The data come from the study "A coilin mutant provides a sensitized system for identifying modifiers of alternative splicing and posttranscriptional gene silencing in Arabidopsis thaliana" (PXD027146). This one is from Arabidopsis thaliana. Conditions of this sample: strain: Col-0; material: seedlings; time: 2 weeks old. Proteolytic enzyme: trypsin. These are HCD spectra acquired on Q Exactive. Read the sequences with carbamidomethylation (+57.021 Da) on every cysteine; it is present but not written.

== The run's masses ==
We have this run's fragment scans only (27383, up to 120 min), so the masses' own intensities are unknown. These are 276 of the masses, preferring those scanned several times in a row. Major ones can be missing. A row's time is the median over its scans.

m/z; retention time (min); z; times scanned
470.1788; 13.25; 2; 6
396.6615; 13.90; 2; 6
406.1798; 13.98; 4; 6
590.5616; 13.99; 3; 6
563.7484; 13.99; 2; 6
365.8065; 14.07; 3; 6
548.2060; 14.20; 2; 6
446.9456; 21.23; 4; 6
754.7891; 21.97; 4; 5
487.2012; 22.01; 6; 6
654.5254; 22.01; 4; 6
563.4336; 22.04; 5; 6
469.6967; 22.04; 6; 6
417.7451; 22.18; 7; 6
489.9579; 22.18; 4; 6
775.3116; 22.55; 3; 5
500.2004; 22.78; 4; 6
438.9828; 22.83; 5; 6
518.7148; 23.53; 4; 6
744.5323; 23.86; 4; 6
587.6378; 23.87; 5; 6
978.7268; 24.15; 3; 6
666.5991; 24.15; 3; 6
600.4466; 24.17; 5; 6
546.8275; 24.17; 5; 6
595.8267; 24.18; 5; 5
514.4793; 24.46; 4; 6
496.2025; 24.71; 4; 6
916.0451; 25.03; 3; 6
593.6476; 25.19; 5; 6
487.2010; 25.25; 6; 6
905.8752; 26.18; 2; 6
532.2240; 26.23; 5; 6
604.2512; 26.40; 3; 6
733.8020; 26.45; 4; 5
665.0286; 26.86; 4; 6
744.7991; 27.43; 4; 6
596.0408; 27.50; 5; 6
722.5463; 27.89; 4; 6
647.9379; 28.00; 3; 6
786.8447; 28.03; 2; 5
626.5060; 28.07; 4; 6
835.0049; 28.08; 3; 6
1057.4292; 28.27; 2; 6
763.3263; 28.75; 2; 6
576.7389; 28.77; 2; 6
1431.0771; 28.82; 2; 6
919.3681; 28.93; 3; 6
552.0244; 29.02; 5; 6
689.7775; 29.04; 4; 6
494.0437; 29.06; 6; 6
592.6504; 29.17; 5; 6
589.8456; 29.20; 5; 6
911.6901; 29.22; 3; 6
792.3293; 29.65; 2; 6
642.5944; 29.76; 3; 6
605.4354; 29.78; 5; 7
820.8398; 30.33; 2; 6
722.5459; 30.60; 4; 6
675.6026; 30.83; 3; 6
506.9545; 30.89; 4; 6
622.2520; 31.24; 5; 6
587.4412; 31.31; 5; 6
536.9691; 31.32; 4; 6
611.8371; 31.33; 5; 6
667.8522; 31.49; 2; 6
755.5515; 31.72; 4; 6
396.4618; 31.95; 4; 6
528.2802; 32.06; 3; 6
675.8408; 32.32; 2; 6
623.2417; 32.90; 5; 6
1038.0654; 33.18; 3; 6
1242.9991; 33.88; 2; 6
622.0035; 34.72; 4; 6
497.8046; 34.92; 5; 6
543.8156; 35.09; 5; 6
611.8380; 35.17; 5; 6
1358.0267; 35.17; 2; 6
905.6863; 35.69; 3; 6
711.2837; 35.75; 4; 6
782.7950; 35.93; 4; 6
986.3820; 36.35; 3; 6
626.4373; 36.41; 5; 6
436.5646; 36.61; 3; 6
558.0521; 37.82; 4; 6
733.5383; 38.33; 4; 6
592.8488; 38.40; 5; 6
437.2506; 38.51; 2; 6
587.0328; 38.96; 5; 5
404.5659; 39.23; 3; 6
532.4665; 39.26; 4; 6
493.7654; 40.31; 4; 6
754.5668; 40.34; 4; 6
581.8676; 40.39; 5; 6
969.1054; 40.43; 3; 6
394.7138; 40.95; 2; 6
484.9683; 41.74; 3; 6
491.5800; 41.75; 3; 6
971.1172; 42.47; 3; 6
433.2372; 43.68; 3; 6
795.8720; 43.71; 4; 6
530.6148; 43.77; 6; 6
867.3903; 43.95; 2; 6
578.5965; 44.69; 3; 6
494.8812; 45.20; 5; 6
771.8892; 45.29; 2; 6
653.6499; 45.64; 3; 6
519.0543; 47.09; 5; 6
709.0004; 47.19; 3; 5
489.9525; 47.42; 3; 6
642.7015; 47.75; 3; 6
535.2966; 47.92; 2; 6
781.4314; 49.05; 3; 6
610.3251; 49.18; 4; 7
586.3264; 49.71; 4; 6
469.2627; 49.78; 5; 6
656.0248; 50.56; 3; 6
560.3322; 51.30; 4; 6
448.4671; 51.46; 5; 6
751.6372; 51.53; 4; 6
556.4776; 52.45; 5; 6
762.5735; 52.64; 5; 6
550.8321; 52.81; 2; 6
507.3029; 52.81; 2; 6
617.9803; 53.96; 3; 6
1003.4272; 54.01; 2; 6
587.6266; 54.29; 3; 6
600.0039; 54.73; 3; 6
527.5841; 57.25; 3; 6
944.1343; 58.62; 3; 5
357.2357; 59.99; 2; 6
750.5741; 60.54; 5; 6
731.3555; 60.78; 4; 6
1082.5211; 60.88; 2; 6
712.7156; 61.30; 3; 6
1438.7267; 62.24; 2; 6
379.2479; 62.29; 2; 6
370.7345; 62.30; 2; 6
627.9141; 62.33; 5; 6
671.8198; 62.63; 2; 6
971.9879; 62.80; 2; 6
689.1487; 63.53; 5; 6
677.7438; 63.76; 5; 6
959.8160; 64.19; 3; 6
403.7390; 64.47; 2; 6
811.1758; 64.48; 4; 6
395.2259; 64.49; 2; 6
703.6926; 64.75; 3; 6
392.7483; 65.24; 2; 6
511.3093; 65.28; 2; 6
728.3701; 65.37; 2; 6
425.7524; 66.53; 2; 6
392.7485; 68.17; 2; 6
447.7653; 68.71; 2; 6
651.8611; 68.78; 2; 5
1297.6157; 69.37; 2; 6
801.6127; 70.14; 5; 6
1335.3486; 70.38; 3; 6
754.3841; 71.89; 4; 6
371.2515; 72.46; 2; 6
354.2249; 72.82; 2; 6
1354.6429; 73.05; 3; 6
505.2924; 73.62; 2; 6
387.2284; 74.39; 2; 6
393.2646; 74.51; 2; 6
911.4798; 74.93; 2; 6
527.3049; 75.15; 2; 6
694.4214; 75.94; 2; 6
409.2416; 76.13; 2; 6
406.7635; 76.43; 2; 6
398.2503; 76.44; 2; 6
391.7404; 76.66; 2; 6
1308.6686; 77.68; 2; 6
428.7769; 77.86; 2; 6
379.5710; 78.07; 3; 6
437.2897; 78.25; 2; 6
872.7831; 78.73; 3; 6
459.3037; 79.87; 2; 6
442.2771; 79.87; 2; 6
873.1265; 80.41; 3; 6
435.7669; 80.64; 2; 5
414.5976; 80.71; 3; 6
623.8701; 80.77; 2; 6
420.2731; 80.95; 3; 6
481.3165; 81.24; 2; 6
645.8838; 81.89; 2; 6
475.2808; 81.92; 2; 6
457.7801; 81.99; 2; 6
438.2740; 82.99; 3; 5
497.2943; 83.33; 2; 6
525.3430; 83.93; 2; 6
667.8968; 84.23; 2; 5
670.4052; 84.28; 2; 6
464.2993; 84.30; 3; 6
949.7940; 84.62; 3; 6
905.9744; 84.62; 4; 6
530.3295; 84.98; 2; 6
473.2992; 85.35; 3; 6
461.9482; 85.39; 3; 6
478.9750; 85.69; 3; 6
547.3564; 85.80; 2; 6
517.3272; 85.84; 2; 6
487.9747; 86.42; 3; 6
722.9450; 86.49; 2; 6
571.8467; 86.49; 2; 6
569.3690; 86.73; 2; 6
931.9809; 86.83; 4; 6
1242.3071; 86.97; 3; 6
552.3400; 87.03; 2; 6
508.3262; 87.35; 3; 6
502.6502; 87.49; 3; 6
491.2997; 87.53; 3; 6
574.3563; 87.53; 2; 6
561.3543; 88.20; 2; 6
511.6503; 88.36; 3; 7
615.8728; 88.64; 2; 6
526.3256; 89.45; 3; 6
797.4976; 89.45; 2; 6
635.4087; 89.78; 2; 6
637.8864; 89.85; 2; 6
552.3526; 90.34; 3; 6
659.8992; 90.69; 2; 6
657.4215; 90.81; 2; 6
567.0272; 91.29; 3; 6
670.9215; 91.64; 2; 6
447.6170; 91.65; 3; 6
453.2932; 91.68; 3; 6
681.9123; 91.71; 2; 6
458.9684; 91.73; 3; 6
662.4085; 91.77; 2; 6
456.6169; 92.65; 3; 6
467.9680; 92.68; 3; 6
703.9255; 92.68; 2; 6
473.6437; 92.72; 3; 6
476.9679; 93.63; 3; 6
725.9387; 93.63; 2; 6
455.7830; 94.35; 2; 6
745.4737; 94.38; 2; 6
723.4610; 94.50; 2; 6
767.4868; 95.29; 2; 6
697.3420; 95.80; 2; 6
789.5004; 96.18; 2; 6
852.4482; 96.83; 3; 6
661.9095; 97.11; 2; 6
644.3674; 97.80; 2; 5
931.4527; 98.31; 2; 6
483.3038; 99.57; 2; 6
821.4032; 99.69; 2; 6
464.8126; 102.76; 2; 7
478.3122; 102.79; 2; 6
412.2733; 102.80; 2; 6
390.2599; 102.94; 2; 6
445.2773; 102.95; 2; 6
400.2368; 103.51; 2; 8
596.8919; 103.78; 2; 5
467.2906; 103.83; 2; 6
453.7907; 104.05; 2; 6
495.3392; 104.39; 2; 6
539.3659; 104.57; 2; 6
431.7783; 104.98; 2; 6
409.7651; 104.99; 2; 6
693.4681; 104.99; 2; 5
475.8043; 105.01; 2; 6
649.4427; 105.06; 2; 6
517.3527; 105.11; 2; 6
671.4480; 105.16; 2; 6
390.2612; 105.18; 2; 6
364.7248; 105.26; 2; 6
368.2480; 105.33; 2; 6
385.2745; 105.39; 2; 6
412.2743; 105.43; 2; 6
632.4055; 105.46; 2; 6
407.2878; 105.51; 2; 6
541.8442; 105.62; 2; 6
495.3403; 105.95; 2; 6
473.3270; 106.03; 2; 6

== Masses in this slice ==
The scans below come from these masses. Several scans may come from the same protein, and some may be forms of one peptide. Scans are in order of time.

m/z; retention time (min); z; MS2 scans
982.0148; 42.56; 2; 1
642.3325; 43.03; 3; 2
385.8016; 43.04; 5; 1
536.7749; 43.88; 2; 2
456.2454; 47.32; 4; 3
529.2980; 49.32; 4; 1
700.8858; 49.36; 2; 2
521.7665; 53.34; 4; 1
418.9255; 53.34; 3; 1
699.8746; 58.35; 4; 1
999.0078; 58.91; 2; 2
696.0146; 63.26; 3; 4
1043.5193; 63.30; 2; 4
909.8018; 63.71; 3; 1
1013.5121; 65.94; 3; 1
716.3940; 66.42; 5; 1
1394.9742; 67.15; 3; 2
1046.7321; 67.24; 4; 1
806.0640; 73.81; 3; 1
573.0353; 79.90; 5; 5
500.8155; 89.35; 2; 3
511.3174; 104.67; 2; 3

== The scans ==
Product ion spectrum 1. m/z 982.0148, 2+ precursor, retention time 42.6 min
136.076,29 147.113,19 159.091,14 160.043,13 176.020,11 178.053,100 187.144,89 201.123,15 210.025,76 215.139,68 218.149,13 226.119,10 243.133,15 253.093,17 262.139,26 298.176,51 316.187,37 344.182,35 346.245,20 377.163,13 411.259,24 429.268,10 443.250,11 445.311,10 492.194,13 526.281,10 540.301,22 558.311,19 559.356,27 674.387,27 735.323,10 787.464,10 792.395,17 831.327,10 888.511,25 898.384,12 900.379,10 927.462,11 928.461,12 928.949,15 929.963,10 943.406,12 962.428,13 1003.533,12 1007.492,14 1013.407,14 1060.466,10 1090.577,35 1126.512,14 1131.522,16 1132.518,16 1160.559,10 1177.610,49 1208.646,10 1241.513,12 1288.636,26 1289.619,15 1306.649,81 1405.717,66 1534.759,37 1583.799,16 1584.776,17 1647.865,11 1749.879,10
Ion assignments:
147.113	y1
218.149	y2
346.245	y3
445.311	y4
559.356	y5
674.387	y6
787.464	y7
888.511	y8
1003.533	y9
1090.577	y10
1177.610	y11
1306.649	y12
1405.717	y13
1534.759	y14
1647.865	y15
215.139	b2
316.187	b3
429.268	b4
558.311	b5
201.123	y2-NH3
1160.559	y11-NH3
1288.636	y12-H2O
1289.619	y12-NH3
298.176	b3-H2O
411.259	b4-H2O
540.301	b5-H2O
187.144	a2
243.133	int LE
344.182	int TLE
443.250	int TLEV
Call: TITLEVESSDTIDNVKAK, high

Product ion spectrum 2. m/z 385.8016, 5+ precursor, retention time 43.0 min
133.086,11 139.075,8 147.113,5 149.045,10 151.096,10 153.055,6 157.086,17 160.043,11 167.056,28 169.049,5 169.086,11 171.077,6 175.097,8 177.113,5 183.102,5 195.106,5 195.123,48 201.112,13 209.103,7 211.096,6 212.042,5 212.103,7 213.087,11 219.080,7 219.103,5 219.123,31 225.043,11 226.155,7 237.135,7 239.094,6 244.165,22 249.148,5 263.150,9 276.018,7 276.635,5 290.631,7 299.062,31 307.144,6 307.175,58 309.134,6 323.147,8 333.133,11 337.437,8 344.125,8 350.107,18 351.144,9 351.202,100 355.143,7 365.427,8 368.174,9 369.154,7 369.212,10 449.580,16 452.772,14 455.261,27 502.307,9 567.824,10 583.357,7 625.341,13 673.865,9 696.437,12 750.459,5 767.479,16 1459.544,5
Ion assignments:
147.113	y1
244.165	y2
455.261	y4
583.357	y5
195.123	y5^3
696.437	y6
767.479	y7
452.772	y8^2
502.307	y9^2
567.824	y10^2
625.341	y11^2
673.865	y12^2
449.580	y12^3
226.155	y2-H2O
750.459	y7-NH3
344.125	int PDM
368.174	int MVH
Call: DGMKFPDMVHALKPNPK, high

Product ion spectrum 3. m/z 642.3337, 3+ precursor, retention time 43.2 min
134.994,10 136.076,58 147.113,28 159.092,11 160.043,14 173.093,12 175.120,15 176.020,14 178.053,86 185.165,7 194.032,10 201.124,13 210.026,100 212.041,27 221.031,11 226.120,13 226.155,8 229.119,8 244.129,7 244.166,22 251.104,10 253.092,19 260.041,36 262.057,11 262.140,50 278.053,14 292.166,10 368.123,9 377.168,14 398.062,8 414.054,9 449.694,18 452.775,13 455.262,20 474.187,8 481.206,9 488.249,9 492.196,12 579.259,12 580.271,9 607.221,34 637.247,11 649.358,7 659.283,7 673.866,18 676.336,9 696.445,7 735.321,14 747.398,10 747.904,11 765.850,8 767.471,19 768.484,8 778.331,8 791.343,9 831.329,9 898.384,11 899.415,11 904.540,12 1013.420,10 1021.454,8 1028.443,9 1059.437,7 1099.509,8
The same neutral mass as scan 2, at another charge and at about the same time. The peaks in common include that scan's y1, y2, y4, y6, y7, y8^2 and y12^2.
Ion assignments:
147.113	y1
244.166	y2
455.262	y4
696.445	y6
767.471	y7
904.540	y8
452.775	y8^2
673.866	y12^2
747.398	y13^2
579.259	b5
791.343	b7
1021.454	b9
226.155	y2-H2O
659.283	b6-NH3
747.904	y13^2+i
Call: DGMKFPDMVHALKPNPK, high

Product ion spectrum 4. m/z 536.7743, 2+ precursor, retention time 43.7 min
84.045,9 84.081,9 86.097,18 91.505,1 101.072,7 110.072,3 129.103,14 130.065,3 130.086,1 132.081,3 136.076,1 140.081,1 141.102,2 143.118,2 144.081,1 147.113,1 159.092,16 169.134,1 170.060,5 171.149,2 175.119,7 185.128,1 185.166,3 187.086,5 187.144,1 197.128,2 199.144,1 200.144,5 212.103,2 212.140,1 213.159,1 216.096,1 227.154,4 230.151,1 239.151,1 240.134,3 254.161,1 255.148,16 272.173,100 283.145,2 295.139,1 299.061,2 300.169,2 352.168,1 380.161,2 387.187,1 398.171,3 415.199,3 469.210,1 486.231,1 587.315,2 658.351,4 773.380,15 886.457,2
Ion assignments:
175.119	y1
272.173	y2
587.315	y5
658.351	y6
773.380	y7
387.187	y7^2
886.457	y8
300.169	b2
415.199	b3
486.231	b4
254.161	y2-H2O
255.148	y2-NH3
185.128	int AL
86.097	imm L/I
159.092	imm W
Call: WIDALSDPR, high

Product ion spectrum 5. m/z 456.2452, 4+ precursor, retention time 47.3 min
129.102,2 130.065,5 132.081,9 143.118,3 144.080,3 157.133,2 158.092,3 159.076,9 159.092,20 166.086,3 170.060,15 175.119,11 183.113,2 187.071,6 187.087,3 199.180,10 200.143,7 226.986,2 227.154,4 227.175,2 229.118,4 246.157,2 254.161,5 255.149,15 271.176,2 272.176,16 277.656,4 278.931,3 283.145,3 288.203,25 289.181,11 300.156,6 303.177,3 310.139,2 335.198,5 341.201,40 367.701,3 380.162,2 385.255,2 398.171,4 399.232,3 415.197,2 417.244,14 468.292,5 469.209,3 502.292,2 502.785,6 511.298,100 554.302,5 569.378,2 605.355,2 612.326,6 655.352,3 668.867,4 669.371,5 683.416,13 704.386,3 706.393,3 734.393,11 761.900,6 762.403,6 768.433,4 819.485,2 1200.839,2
Against scan 4, this peptide measures about 749.42 Da heavier. Shared peaks include scan 4's b3 and y1. Moved by the same mass, divided by the ion's charge: scan 4's y7^2 to 761.900 (y13^2 here).
Ion assignments:
175.119	y1
288.203	y2
417.244	y3
554.302	y4
277.656	y4^2
655.352	y5
768.433	y6
511.298	y8^2
341.201	y8^3
612.326	y10^2
668.867	y11^2
704.386	y12^2
761.900	y13^2
415.197	b3
158.092	y1-NH3
271.176	y2-NH3
399.232	y3-H2O
502.292	y8-H2O^2
502.785	y8-NH3^2
272.176	a2
159.076	int DA-CO
187.071	int DA
229.118	int ID
254.161	int PR
300.156	int IDA
468.292	int PRIT
734.393	int PRITHE
159.092	imm W
669.371	y11^2+i
762.403	y13^2+i
Call: WIDALSDPRITHEIR, high

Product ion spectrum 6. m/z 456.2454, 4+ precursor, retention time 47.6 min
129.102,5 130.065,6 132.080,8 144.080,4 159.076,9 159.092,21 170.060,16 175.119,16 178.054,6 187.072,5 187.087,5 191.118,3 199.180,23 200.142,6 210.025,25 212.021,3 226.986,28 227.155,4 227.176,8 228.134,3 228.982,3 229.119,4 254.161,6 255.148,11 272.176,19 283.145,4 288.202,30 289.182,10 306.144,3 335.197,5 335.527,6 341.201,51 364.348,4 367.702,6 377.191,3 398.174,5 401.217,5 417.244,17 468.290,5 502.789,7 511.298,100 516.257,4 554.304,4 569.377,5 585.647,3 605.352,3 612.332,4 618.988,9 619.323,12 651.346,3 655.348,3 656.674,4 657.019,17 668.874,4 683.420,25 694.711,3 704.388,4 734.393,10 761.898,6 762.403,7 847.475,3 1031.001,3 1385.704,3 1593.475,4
The same precursor as scan 5 and at about the same time. The peaks in common include that scan's y4, y5, y8^2, y8^3, y10^2, y11^2, y12^2 and y13^2.
Ion assignments:
175.119	y1
288.202	y2
417.244	y3
554.304	y4
655.348	y5
511.298	y8^2
341.201	y8^3
612.332	y10^2
668.874	y11^2
704.388	y12^2
761.898	y13^2
502.789	y8-NH3^2
272.176	a2
159.076	int DA-CO
187.072	int DA
229.119	int ID
254.161	int PR
468.290	int PRIT
605.352	int PRITH
734.393	int PRITHE
159.092	imm W
762.403	y13^2+i
Call: WIDALSDPRITHEIR, high

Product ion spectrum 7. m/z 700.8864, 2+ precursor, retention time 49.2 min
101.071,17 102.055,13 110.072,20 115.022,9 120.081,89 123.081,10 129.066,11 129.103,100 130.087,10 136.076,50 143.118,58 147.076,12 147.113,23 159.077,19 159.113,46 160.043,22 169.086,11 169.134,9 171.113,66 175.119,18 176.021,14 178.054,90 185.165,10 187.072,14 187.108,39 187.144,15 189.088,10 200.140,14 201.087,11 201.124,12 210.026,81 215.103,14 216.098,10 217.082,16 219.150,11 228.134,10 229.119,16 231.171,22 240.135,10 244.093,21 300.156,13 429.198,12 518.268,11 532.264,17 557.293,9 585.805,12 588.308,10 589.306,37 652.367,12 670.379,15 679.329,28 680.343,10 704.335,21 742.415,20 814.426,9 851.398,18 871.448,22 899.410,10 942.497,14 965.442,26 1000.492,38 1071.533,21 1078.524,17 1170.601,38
Ion assignments:
231.171	y2
171.113	b2
300.156	b3
429.198	b4
557.293	b5
670.379	b6
814.426	b8
942.497	b9
1170.601	b11
585.805	b11^2
652.367	b6-H2O
143.118	a2
101.071	imm Q
102.055	imm E
Call: VAEEKLGSQLDVL, high

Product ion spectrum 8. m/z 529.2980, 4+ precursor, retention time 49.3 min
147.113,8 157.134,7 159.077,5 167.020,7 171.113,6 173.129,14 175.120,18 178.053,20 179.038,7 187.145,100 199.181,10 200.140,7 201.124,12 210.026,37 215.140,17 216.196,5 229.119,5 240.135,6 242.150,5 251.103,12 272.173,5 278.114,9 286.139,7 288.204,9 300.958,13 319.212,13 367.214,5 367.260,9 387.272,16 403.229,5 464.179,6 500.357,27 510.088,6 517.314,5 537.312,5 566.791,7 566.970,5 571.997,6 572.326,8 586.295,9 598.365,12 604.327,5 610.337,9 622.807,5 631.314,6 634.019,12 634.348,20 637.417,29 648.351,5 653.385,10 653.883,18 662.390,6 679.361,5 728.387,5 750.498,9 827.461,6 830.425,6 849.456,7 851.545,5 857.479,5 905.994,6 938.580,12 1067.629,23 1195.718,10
Ion assignments:
175.120	y1
288.204	y2
387.272	y3
500.357	y4
637.417	y5
319.212	y5^2
750.498	y6
851.545	y7
938.580	y8
1067.629	y9
1195.718	y10
598.365	y10^2
662.390	y11^2
857.479	y14^2
571.997	y14^3
610.337	y15^3
634.019	y16^3
215.140	b2
653.385	y11-H2O^2
653.883	y11-NH3^2
905.994	y15-H2O^2
187.145	a2
242.150	int IQ
278.114	int YN
464.179	int ADYN
572.326	y14^3+i
634.348	y16^3+i
Call: TLADYNIQKESTLHLVLR, fairly high; alternatively TLADYNIQKESTLHLVIR, very low
The sequence fits with Ile and with Leu.

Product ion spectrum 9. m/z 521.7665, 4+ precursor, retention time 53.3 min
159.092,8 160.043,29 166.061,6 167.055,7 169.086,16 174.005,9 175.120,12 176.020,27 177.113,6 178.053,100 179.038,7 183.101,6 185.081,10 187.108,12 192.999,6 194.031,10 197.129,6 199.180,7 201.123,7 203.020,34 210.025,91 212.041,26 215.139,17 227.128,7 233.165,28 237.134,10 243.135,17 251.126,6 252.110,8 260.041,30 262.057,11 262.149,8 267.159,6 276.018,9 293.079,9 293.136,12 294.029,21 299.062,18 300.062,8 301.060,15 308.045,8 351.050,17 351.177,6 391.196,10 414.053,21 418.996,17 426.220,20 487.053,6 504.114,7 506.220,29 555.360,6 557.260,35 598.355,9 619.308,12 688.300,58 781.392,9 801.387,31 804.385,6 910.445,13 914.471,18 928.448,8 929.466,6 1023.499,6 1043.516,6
Ion assignments:
175.120	y1
426.220	y3
557.260	y4
688.300	y5
801.387	y6
914.471	y7
1043.516	y8
928.448	b8
781.392	b7-H2O
910.445	b8-H2O
233.165	a2
351.177	int VHN
Call: FIVHNTSELELLMMHNR, high

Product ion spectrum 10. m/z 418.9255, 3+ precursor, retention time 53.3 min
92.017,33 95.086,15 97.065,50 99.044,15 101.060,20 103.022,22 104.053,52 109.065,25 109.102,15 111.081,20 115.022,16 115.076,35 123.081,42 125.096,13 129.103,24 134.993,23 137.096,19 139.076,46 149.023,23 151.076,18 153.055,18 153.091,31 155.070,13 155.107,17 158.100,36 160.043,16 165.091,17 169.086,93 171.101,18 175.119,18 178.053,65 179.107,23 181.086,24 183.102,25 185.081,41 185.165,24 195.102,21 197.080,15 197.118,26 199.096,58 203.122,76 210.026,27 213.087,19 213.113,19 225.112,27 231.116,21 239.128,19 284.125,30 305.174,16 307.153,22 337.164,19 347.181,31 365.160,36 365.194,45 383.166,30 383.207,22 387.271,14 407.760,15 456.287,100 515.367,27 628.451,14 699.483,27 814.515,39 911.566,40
Ion assignments:
175.119	y1
387.271	y3
515.367	y4
628.451	y5
699.483	y6
814.515	y7
407.760	y7^2
911.566	y8
456.287	y8^2
231.116	b2
203.122	a2
284.125	int PDA
104.053	imm M
Call: MVIPDALKVLR, high

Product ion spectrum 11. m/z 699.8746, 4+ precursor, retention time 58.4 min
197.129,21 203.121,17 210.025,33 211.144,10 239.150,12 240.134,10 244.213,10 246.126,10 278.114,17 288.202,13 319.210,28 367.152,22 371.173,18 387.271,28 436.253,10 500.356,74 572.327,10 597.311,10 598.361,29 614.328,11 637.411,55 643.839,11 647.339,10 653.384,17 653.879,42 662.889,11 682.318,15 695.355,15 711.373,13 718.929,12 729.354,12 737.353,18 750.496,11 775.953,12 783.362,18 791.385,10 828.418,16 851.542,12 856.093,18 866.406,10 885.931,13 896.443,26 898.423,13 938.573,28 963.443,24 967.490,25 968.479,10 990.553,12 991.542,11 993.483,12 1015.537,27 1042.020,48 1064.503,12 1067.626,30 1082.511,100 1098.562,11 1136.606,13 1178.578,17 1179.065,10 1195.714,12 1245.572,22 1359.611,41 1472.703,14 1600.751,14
Ion assignments:
288.202	y2
387.271	y3
500.356	y4
637.411	y5
319.210	y5^2
750.496	y6
851.542	y7
938.573	y8
1067.626	y9
1195.714	y10
598.361	y10^2
718.929	y12^2
572.327	y14^3
643.839	y22^4
682.318	b6
783.362	b7
896.443	b8
967.490	b9
1082.511	b10
1245.572	b11
737.353	b13^2
653.384	y11-H2O^2
653.879	y11-NH3^2
1064.503	b10-H2O
197.129	a2
695.355	p-H2O^4
Call: [Gln->pyro-Glu]-QLEDGRTLADYDIQKESTLHLVLR, fairly high

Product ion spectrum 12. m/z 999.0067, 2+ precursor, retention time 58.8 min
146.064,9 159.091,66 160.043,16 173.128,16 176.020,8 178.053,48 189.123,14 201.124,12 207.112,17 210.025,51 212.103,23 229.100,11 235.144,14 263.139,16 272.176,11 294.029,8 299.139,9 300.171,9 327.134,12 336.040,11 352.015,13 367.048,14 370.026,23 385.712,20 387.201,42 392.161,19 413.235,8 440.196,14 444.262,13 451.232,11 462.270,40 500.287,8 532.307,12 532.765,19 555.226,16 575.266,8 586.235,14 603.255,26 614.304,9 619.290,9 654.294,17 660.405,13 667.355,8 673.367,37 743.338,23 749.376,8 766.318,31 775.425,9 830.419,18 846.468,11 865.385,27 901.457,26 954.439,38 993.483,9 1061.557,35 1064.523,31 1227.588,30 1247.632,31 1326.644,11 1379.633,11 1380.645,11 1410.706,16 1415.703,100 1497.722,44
Ion assignments:
532.307	y5
660.405	y6
775.425	y7
846.468	y8
1061.557	y10
1247.632	y11
1410.706	y12
1497.722	y13
749.376	y13^2
201.124	b2
387.201	b3
500.287	b4
173.128	a2
159.091	imm W
Call: SIWISYWSQADKSLGQK, high

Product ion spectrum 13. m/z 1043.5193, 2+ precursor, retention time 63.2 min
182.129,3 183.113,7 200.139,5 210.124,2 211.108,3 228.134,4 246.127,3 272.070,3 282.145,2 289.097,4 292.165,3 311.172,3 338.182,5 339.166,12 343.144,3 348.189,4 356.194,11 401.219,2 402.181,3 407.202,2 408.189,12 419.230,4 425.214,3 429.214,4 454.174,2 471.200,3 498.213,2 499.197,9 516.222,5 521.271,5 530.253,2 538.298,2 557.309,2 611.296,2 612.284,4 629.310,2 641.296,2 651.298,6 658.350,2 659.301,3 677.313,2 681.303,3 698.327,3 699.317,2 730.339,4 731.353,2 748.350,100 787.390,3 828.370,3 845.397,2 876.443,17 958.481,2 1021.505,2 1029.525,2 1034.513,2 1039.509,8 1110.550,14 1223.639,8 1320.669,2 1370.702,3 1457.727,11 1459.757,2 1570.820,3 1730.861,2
Ion assignments:
651.298	y6
748.350	y7
876.443	y8
1039.509	y9
1110.550	y10
1223.639	y11
1370.702	y12
1457.727	y13
1570.820	y14
1730.861	y15
228.134	b2
356.194	b3
516.222	b4
629.310	b5
730.339	y7-H2O
1021.505	y9-H2O
210.124	b2-H2O
211.108	b2-NH3
338.182	b3-H2O
339.166	b3-NH3
498.213	b4-H2O
499.197	b4-NH3
611.296	b5-H2O
612.284	b5-NH3
698.327	b6-H2O
699.317	b6-NH3
845.397	b7-H2O
958.481	b8-H2O
1029.525	b9-H2O
1320.669	b11-H2O
200.139	a2
1034.513	p-H2O^2
282.145	int PPS
289.097	int QC
292.165	int YK
402.181	int QCI
419.230	int SFIA
429.214	int PPSF
659.301	int PPSFTE
Call: QVQCISFIAYKPPSFTEA, high

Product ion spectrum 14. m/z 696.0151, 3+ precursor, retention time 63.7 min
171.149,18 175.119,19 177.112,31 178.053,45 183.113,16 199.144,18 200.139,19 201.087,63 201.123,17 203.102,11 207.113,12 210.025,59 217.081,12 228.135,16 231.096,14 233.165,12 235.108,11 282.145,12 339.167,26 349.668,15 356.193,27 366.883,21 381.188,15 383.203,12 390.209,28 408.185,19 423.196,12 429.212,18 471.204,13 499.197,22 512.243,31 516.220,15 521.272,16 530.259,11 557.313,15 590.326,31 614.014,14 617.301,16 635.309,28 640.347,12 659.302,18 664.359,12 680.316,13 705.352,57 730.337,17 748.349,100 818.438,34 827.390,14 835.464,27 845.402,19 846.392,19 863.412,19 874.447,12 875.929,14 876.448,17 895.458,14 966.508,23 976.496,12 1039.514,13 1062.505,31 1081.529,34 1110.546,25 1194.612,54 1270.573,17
Same neutral mass as scan 13, at another charge. The peaks in common include that scan's b2, b3, b4, y7, y8, y9 and y10.
Ion assignments:
748.349	y7
876.448	y8
1039.514	y9
1110.546	y10
228.135	b2
356.193	b3
516.220	b4
863.412	b7
976.496	b8
201.087	y2-H2O
730.337	y7-H2O
339.167	b3-NH3
499.197	b4-NH3
845.402	b7-H2O
846.392	b7-NH3
200.139	a2
282.145	int PPS
429.212	int PPSF
530.259	int PPSFT
659.302	int PPSFTE
Call: QVQCISFIAYKPPSFTEA, fairly high

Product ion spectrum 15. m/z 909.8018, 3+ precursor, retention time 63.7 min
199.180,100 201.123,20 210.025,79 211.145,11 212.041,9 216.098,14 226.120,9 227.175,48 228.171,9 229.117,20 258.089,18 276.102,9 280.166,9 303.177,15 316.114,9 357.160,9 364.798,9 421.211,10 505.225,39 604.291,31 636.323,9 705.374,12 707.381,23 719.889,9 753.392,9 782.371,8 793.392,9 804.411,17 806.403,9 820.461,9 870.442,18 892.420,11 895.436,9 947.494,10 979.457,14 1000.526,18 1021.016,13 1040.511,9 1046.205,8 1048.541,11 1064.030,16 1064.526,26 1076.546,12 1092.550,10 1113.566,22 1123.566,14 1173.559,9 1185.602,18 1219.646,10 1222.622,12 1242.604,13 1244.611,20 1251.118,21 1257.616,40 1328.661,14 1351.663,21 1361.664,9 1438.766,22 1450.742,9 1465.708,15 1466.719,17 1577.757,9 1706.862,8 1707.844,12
Ion assignments:
505.225	y4
604.291	y5
804.411	y7
1000.526	y9
1257.616	y11
1328.661	y12
1465.708	y13
1706.862	y15
1064.030	y19^2
1113.566	y20^2
1185.602	y22^2
1251.118	y23^2
227.175	b2
1242.604	y23-NH3^2
199.180	a2
258.089	int MGS-H2O
276.102	int MGS
357.160	int CPV
421.211	int VSSF
1064.526	y19^2+i
1466.719	y13+i
Call: IIMGSVSSFVIQHAPCPVTVVKDNE, high

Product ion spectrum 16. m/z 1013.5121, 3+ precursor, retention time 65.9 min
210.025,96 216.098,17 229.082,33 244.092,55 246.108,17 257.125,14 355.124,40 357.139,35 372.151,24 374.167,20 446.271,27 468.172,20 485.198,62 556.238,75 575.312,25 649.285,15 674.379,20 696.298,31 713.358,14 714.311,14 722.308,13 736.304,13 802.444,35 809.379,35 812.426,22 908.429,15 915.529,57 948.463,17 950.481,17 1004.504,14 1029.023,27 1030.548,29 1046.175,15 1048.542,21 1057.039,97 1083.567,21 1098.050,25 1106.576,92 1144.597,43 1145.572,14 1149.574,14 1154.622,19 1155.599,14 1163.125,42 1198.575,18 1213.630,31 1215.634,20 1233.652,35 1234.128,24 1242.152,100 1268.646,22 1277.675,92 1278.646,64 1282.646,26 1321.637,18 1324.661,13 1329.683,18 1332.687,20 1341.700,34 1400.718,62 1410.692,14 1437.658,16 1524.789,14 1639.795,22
Ion assignments:
446.271	y4
575.312	y5
674.379	y6
802.444	y7
915.529	y8
1030.548	y9
1144.597	y10
1215.634	y11
1329.683	y12
1400.718	y13
950.481	y17^2
1057.039	y20^2
1106.576	y21^2
1163.125	y22^2
1213.630	y23^2
1242.152	y24^2
1277.675	y25^2
1341.700	y26^2
229.082	b2
357.139	b3
485.198	b4
556.238	b5
714.311	b7
1410.692	b14
1048.542	y20-NH3^2
1098.050	y21-NH3^2
1233.652	y24-NH3^2
1268.646	y25-H2O^2
1332.687	y26-H2O^2
468.172	b4-NH3
696.298	b7-H2O
809.379	b8-H2O
1278.646	b13-NH3
216.098	int DQ-CO
244.092	int DQ
257.125	int QQ
372.151	int DQQ
Call: [Acetyl]-ADQQAGTIVGGVRDIDANANDLQVESLAR, high

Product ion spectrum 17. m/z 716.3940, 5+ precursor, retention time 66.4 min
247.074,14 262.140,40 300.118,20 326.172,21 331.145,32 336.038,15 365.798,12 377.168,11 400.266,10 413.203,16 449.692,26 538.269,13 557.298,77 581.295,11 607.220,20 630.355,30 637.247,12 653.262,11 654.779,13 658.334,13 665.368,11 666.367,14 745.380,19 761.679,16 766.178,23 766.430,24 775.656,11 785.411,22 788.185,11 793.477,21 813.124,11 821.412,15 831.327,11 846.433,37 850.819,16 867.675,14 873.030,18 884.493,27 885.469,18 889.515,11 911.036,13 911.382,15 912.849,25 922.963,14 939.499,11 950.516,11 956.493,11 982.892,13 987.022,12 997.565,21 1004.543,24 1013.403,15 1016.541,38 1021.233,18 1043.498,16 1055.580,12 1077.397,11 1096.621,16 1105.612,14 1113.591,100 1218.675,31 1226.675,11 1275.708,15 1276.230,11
Ion assignments:
400.266	y3
630.355	y5
745.380	y6
846.433	y7
1016.541	y9
1113.591	y10
557.298	y10^2
1226.675	y11
821.412	y15^2
885.469	y16^2
666.367	y18^3
1055.580	y19^2
1218.675	y22^2
331.145	b3
1096.621	y20-NH3^2
300.118	int SPD
326.172	int PDL
413.203	int SPDL
Call: GCIVSPDLSVLNLVIVKKGENDLPGLTDTEKPR picked at isotope +1, fairly high

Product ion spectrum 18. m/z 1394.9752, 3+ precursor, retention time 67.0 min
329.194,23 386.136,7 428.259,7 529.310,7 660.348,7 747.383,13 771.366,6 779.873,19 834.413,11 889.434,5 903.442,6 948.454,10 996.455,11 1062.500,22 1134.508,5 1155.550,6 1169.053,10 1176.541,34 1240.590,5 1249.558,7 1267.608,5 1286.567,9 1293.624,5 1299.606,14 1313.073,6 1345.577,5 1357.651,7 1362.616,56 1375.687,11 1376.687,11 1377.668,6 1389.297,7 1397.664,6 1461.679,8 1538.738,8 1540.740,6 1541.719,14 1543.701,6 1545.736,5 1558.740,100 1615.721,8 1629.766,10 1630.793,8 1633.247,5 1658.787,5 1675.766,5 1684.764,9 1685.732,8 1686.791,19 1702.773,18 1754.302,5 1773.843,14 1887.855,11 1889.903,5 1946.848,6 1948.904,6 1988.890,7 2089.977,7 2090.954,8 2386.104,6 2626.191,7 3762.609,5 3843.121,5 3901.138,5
Ion assignments:
329.194	y3
428.259	y4
529.310	y5
660.348	y6
747.383	y7
834.413	y8
948.454	y9
1062.500	y10
1176.541	y11
1362.616	y12
1461.679	y13
1558.740	y14
779.873	y14^2
1629.766	y15
1686.791	y16
1773.843	y17
1887.855	y18
1988.890	y19
2089.977	y20
386.136	b3
996.455	b7
1615.721	b13
1702.773	b14
1946.848	b16
1313.073	b23^2
1345.577	y12-NH3
1540.740	y14-H2O
1541.719	y14-NH3
771.366	y14-NH3^2
1684.764	b14-H2O
1685.732	b14-NH3
1389.297	p-NH3^3
Call: [Acetyl]-MDPYKYRPASSYNSPFFTTNSGAPVWNNNSSMTVGPR, fairly high

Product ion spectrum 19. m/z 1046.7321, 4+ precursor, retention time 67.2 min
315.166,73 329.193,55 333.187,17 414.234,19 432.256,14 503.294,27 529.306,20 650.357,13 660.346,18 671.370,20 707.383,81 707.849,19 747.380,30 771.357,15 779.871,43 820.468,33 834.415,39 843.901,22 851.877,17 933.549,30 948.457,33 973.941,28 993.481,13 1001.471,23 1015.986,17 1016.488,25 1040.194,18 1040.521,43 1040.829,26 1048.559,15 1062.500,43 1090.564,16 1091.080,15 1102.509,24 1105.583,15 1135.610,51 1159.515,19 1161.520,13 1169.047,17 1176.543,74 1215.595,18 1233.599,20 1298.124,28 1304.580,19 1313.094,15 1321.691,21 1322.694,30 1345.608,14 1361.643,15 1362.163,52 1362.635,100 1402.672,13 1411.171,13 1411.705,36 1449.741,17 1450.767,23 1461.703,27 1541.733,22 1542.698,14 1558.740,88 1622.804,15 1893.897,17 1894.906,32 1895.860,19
Ion assignments: none made
Call: no reliable match

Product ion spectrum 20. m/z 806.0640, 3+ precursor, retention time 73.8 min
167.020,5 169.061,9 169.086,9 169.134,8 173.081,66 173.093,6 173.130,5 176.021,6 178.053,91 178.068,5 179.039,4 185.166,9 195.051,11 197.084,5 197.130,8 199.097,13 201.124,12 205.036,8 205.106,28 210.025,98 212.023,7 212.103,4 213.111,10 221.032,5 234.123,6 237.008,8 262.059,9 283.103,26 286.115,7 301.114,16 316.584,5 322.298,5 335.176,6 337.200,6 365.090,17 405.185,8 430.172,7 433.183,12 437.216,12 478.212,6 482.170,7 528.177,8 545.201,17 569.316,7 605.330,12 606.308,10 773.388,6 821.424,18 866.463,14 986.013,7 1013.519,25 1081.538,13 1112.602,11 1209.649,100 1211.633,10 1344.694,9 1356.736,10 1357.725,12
Ion assignments:
335.176	y3
606.308	y5
866.463	y7
1013.519	y8
1112.602	y9
1209.649	y10
605.330	y10^2
1356.736	y11
821.424	y14^2
301.114	b3
433.183	y4-NH3
169.061	b2-H2O
283.103	b3-H2O
430.172	b4-H2O
545.201	b5-H2O
286.115	int GNN
Call: EGNFDLVGNNFPVFFIRDGMK, fairly high

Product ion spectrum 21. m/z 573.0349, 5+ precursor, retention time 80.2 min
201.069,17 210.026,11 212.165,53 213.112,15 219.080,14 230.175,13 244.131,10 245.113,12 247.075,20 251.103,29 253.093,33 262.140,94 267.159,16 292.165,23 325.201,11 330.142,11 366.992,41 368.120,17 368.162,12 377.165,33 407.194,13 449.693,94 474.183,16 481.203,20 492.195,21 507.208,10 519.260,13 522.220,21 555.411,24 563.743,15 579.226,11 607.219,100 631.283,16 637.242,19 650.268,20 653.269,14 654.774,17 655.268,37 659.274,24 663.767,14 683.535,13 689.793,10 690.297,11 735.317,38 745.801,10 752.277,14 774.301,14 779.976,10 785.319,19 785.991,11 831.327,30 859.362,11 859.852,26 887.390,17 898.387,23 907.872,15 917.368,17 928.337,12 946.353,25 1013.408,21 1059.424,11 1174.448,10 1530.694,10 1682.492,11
Ion assignments: none made
Call: unknown

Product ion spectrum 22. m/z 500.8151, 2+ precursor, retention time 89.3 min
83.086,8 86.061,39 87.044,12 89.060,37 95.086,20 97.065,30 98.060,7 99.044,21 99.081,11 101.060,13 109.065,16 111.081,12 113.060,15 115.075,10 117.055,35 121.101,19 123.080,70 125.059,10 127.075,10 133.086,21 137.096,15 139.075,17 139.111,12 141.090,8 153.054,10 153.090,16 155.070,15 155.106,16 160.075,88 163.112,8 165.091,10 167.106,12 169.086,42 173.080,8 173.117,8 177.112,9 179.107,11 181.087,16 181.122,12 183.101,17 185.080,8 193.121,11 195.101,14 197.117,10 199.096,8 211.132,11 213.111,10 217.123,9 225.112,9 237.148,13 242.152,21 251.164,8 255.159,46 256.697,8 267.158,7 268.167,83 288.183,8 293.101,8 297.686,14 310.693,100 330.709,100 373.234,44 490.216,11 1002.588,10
Ion assignments: none made
Call: no confident match

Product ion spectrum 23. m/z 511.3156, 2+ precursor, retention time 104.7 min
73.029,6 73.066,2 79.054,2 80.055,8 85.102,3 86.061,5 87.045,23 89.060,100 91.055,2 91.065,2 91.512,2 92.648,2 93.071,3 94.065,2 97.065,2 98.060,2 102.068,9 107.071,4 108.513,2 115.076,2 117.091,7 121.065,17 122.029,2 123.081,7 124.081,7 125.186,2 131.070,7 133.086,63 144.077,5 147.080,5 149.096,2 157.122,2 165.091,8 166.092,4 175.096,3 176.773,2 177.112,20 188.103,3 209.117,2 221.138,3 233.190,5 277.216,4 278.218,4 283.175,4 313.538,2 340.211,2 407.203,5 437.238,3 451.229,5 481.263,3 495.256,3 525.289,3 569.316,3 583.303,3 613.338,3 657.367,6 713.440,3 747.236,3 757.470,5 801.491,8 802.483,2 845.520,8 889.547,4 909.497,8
Ion assignments: none made
Call: no peptide assigned

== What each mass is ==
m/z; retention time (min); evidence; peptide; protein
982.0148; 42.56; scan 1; TITLEVESSDTIDNVKAK; RPS27AB (or a close relative)
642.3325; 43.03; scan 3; DGMKFPDMVHALKPNPK; CAT2 (or a close relative)
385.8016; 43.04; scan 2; DGMKFPDMVHALKPNPK; CAT2 (or a close relative)
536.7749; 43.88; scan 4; WIDALSDPR; CAT2
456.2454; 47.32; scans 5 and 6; WIDALSDPRITHEIR; CAT2
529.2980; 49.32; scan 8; TLADYNIQKESTLHLVLR; RPS27AB (or a close relative)
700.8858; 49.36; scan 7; VAEEKLGSQLDVL; RPL13AB (or a close relative)
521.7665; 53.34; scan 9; FIVHNTSELELLMMHNR; RPL32B
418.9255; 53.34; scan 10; MVIPDALKVLR; RPL13AB (or a close relative)
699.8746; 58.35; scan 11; [Gln->pyro-Glu]-QLEDGRTLADYDIQKESTLHLVLR; RPS27AB (or a close relative)
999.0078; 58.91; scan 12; SIWISYWSQADKSLGQK; CAT2 (or a close relative)
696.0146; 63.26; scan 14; QVQCISFIAYKPPSFTEA; RBCS-2B (or a close relative)
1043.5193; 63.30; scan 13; QVQCISFIAYKPPSFTEA; RBCS-2B (or a close relative)
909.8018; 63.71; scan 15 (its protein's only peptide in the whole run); IIMGSVSSFVIQHAPCPVTVVKDNE; hypothetical protein (A0A384LEC5) (rests on one peptide)
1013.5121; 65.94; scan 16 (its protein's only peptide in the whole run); [Acetyl]-ADQQAGTIVGGVRDIDANANDLQVESLAR; CYS1 (rests on one peptide)
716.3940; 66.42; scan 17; GCIVSPDLSVLNLVIVKKGENDLPGLTDTEKPR picked at isotope +1; RPS6A
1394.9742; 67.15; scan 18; [Acetyl]-MDPYKYRPASSYNSPFFTTNSGAPVWNNNSSMTVGPR; CAT2
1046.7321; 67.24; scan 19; unknown; -
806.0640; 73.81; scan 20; EGNFDLVGNNFPVFFIRDGMK; CAT2
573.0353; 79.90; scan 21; unknown; -
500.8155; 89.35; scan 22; unknown; -
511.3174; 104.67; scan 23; unknown; -

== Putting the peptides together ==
- Scans 1, 8 and 11: 3 peptides of Ubiquitin-ribosomal protein eS31y fusion protein (RPS27AB, P59232). These scans cover residues 12-29 and 49-72 of its 157 residues. Each could also come from a close relative.
- Scans 2, 3, 4, 5, 6, 12, 18 and 20: 6 peptides of Catalase-2 (CAT2, P25819). These scans cover residues 1-37, 130-163 and 450-481 of its 492 residues. 2 of the peptides could also come from a close relative.
- Scans 7 and 10: 2 peptides of Large ribosomal subunit protein uL13y (RPL13AB, Q9LRX8). These scans cover residues 123-133 and 189-201 of its 206 residues. Each could also come from a close relative.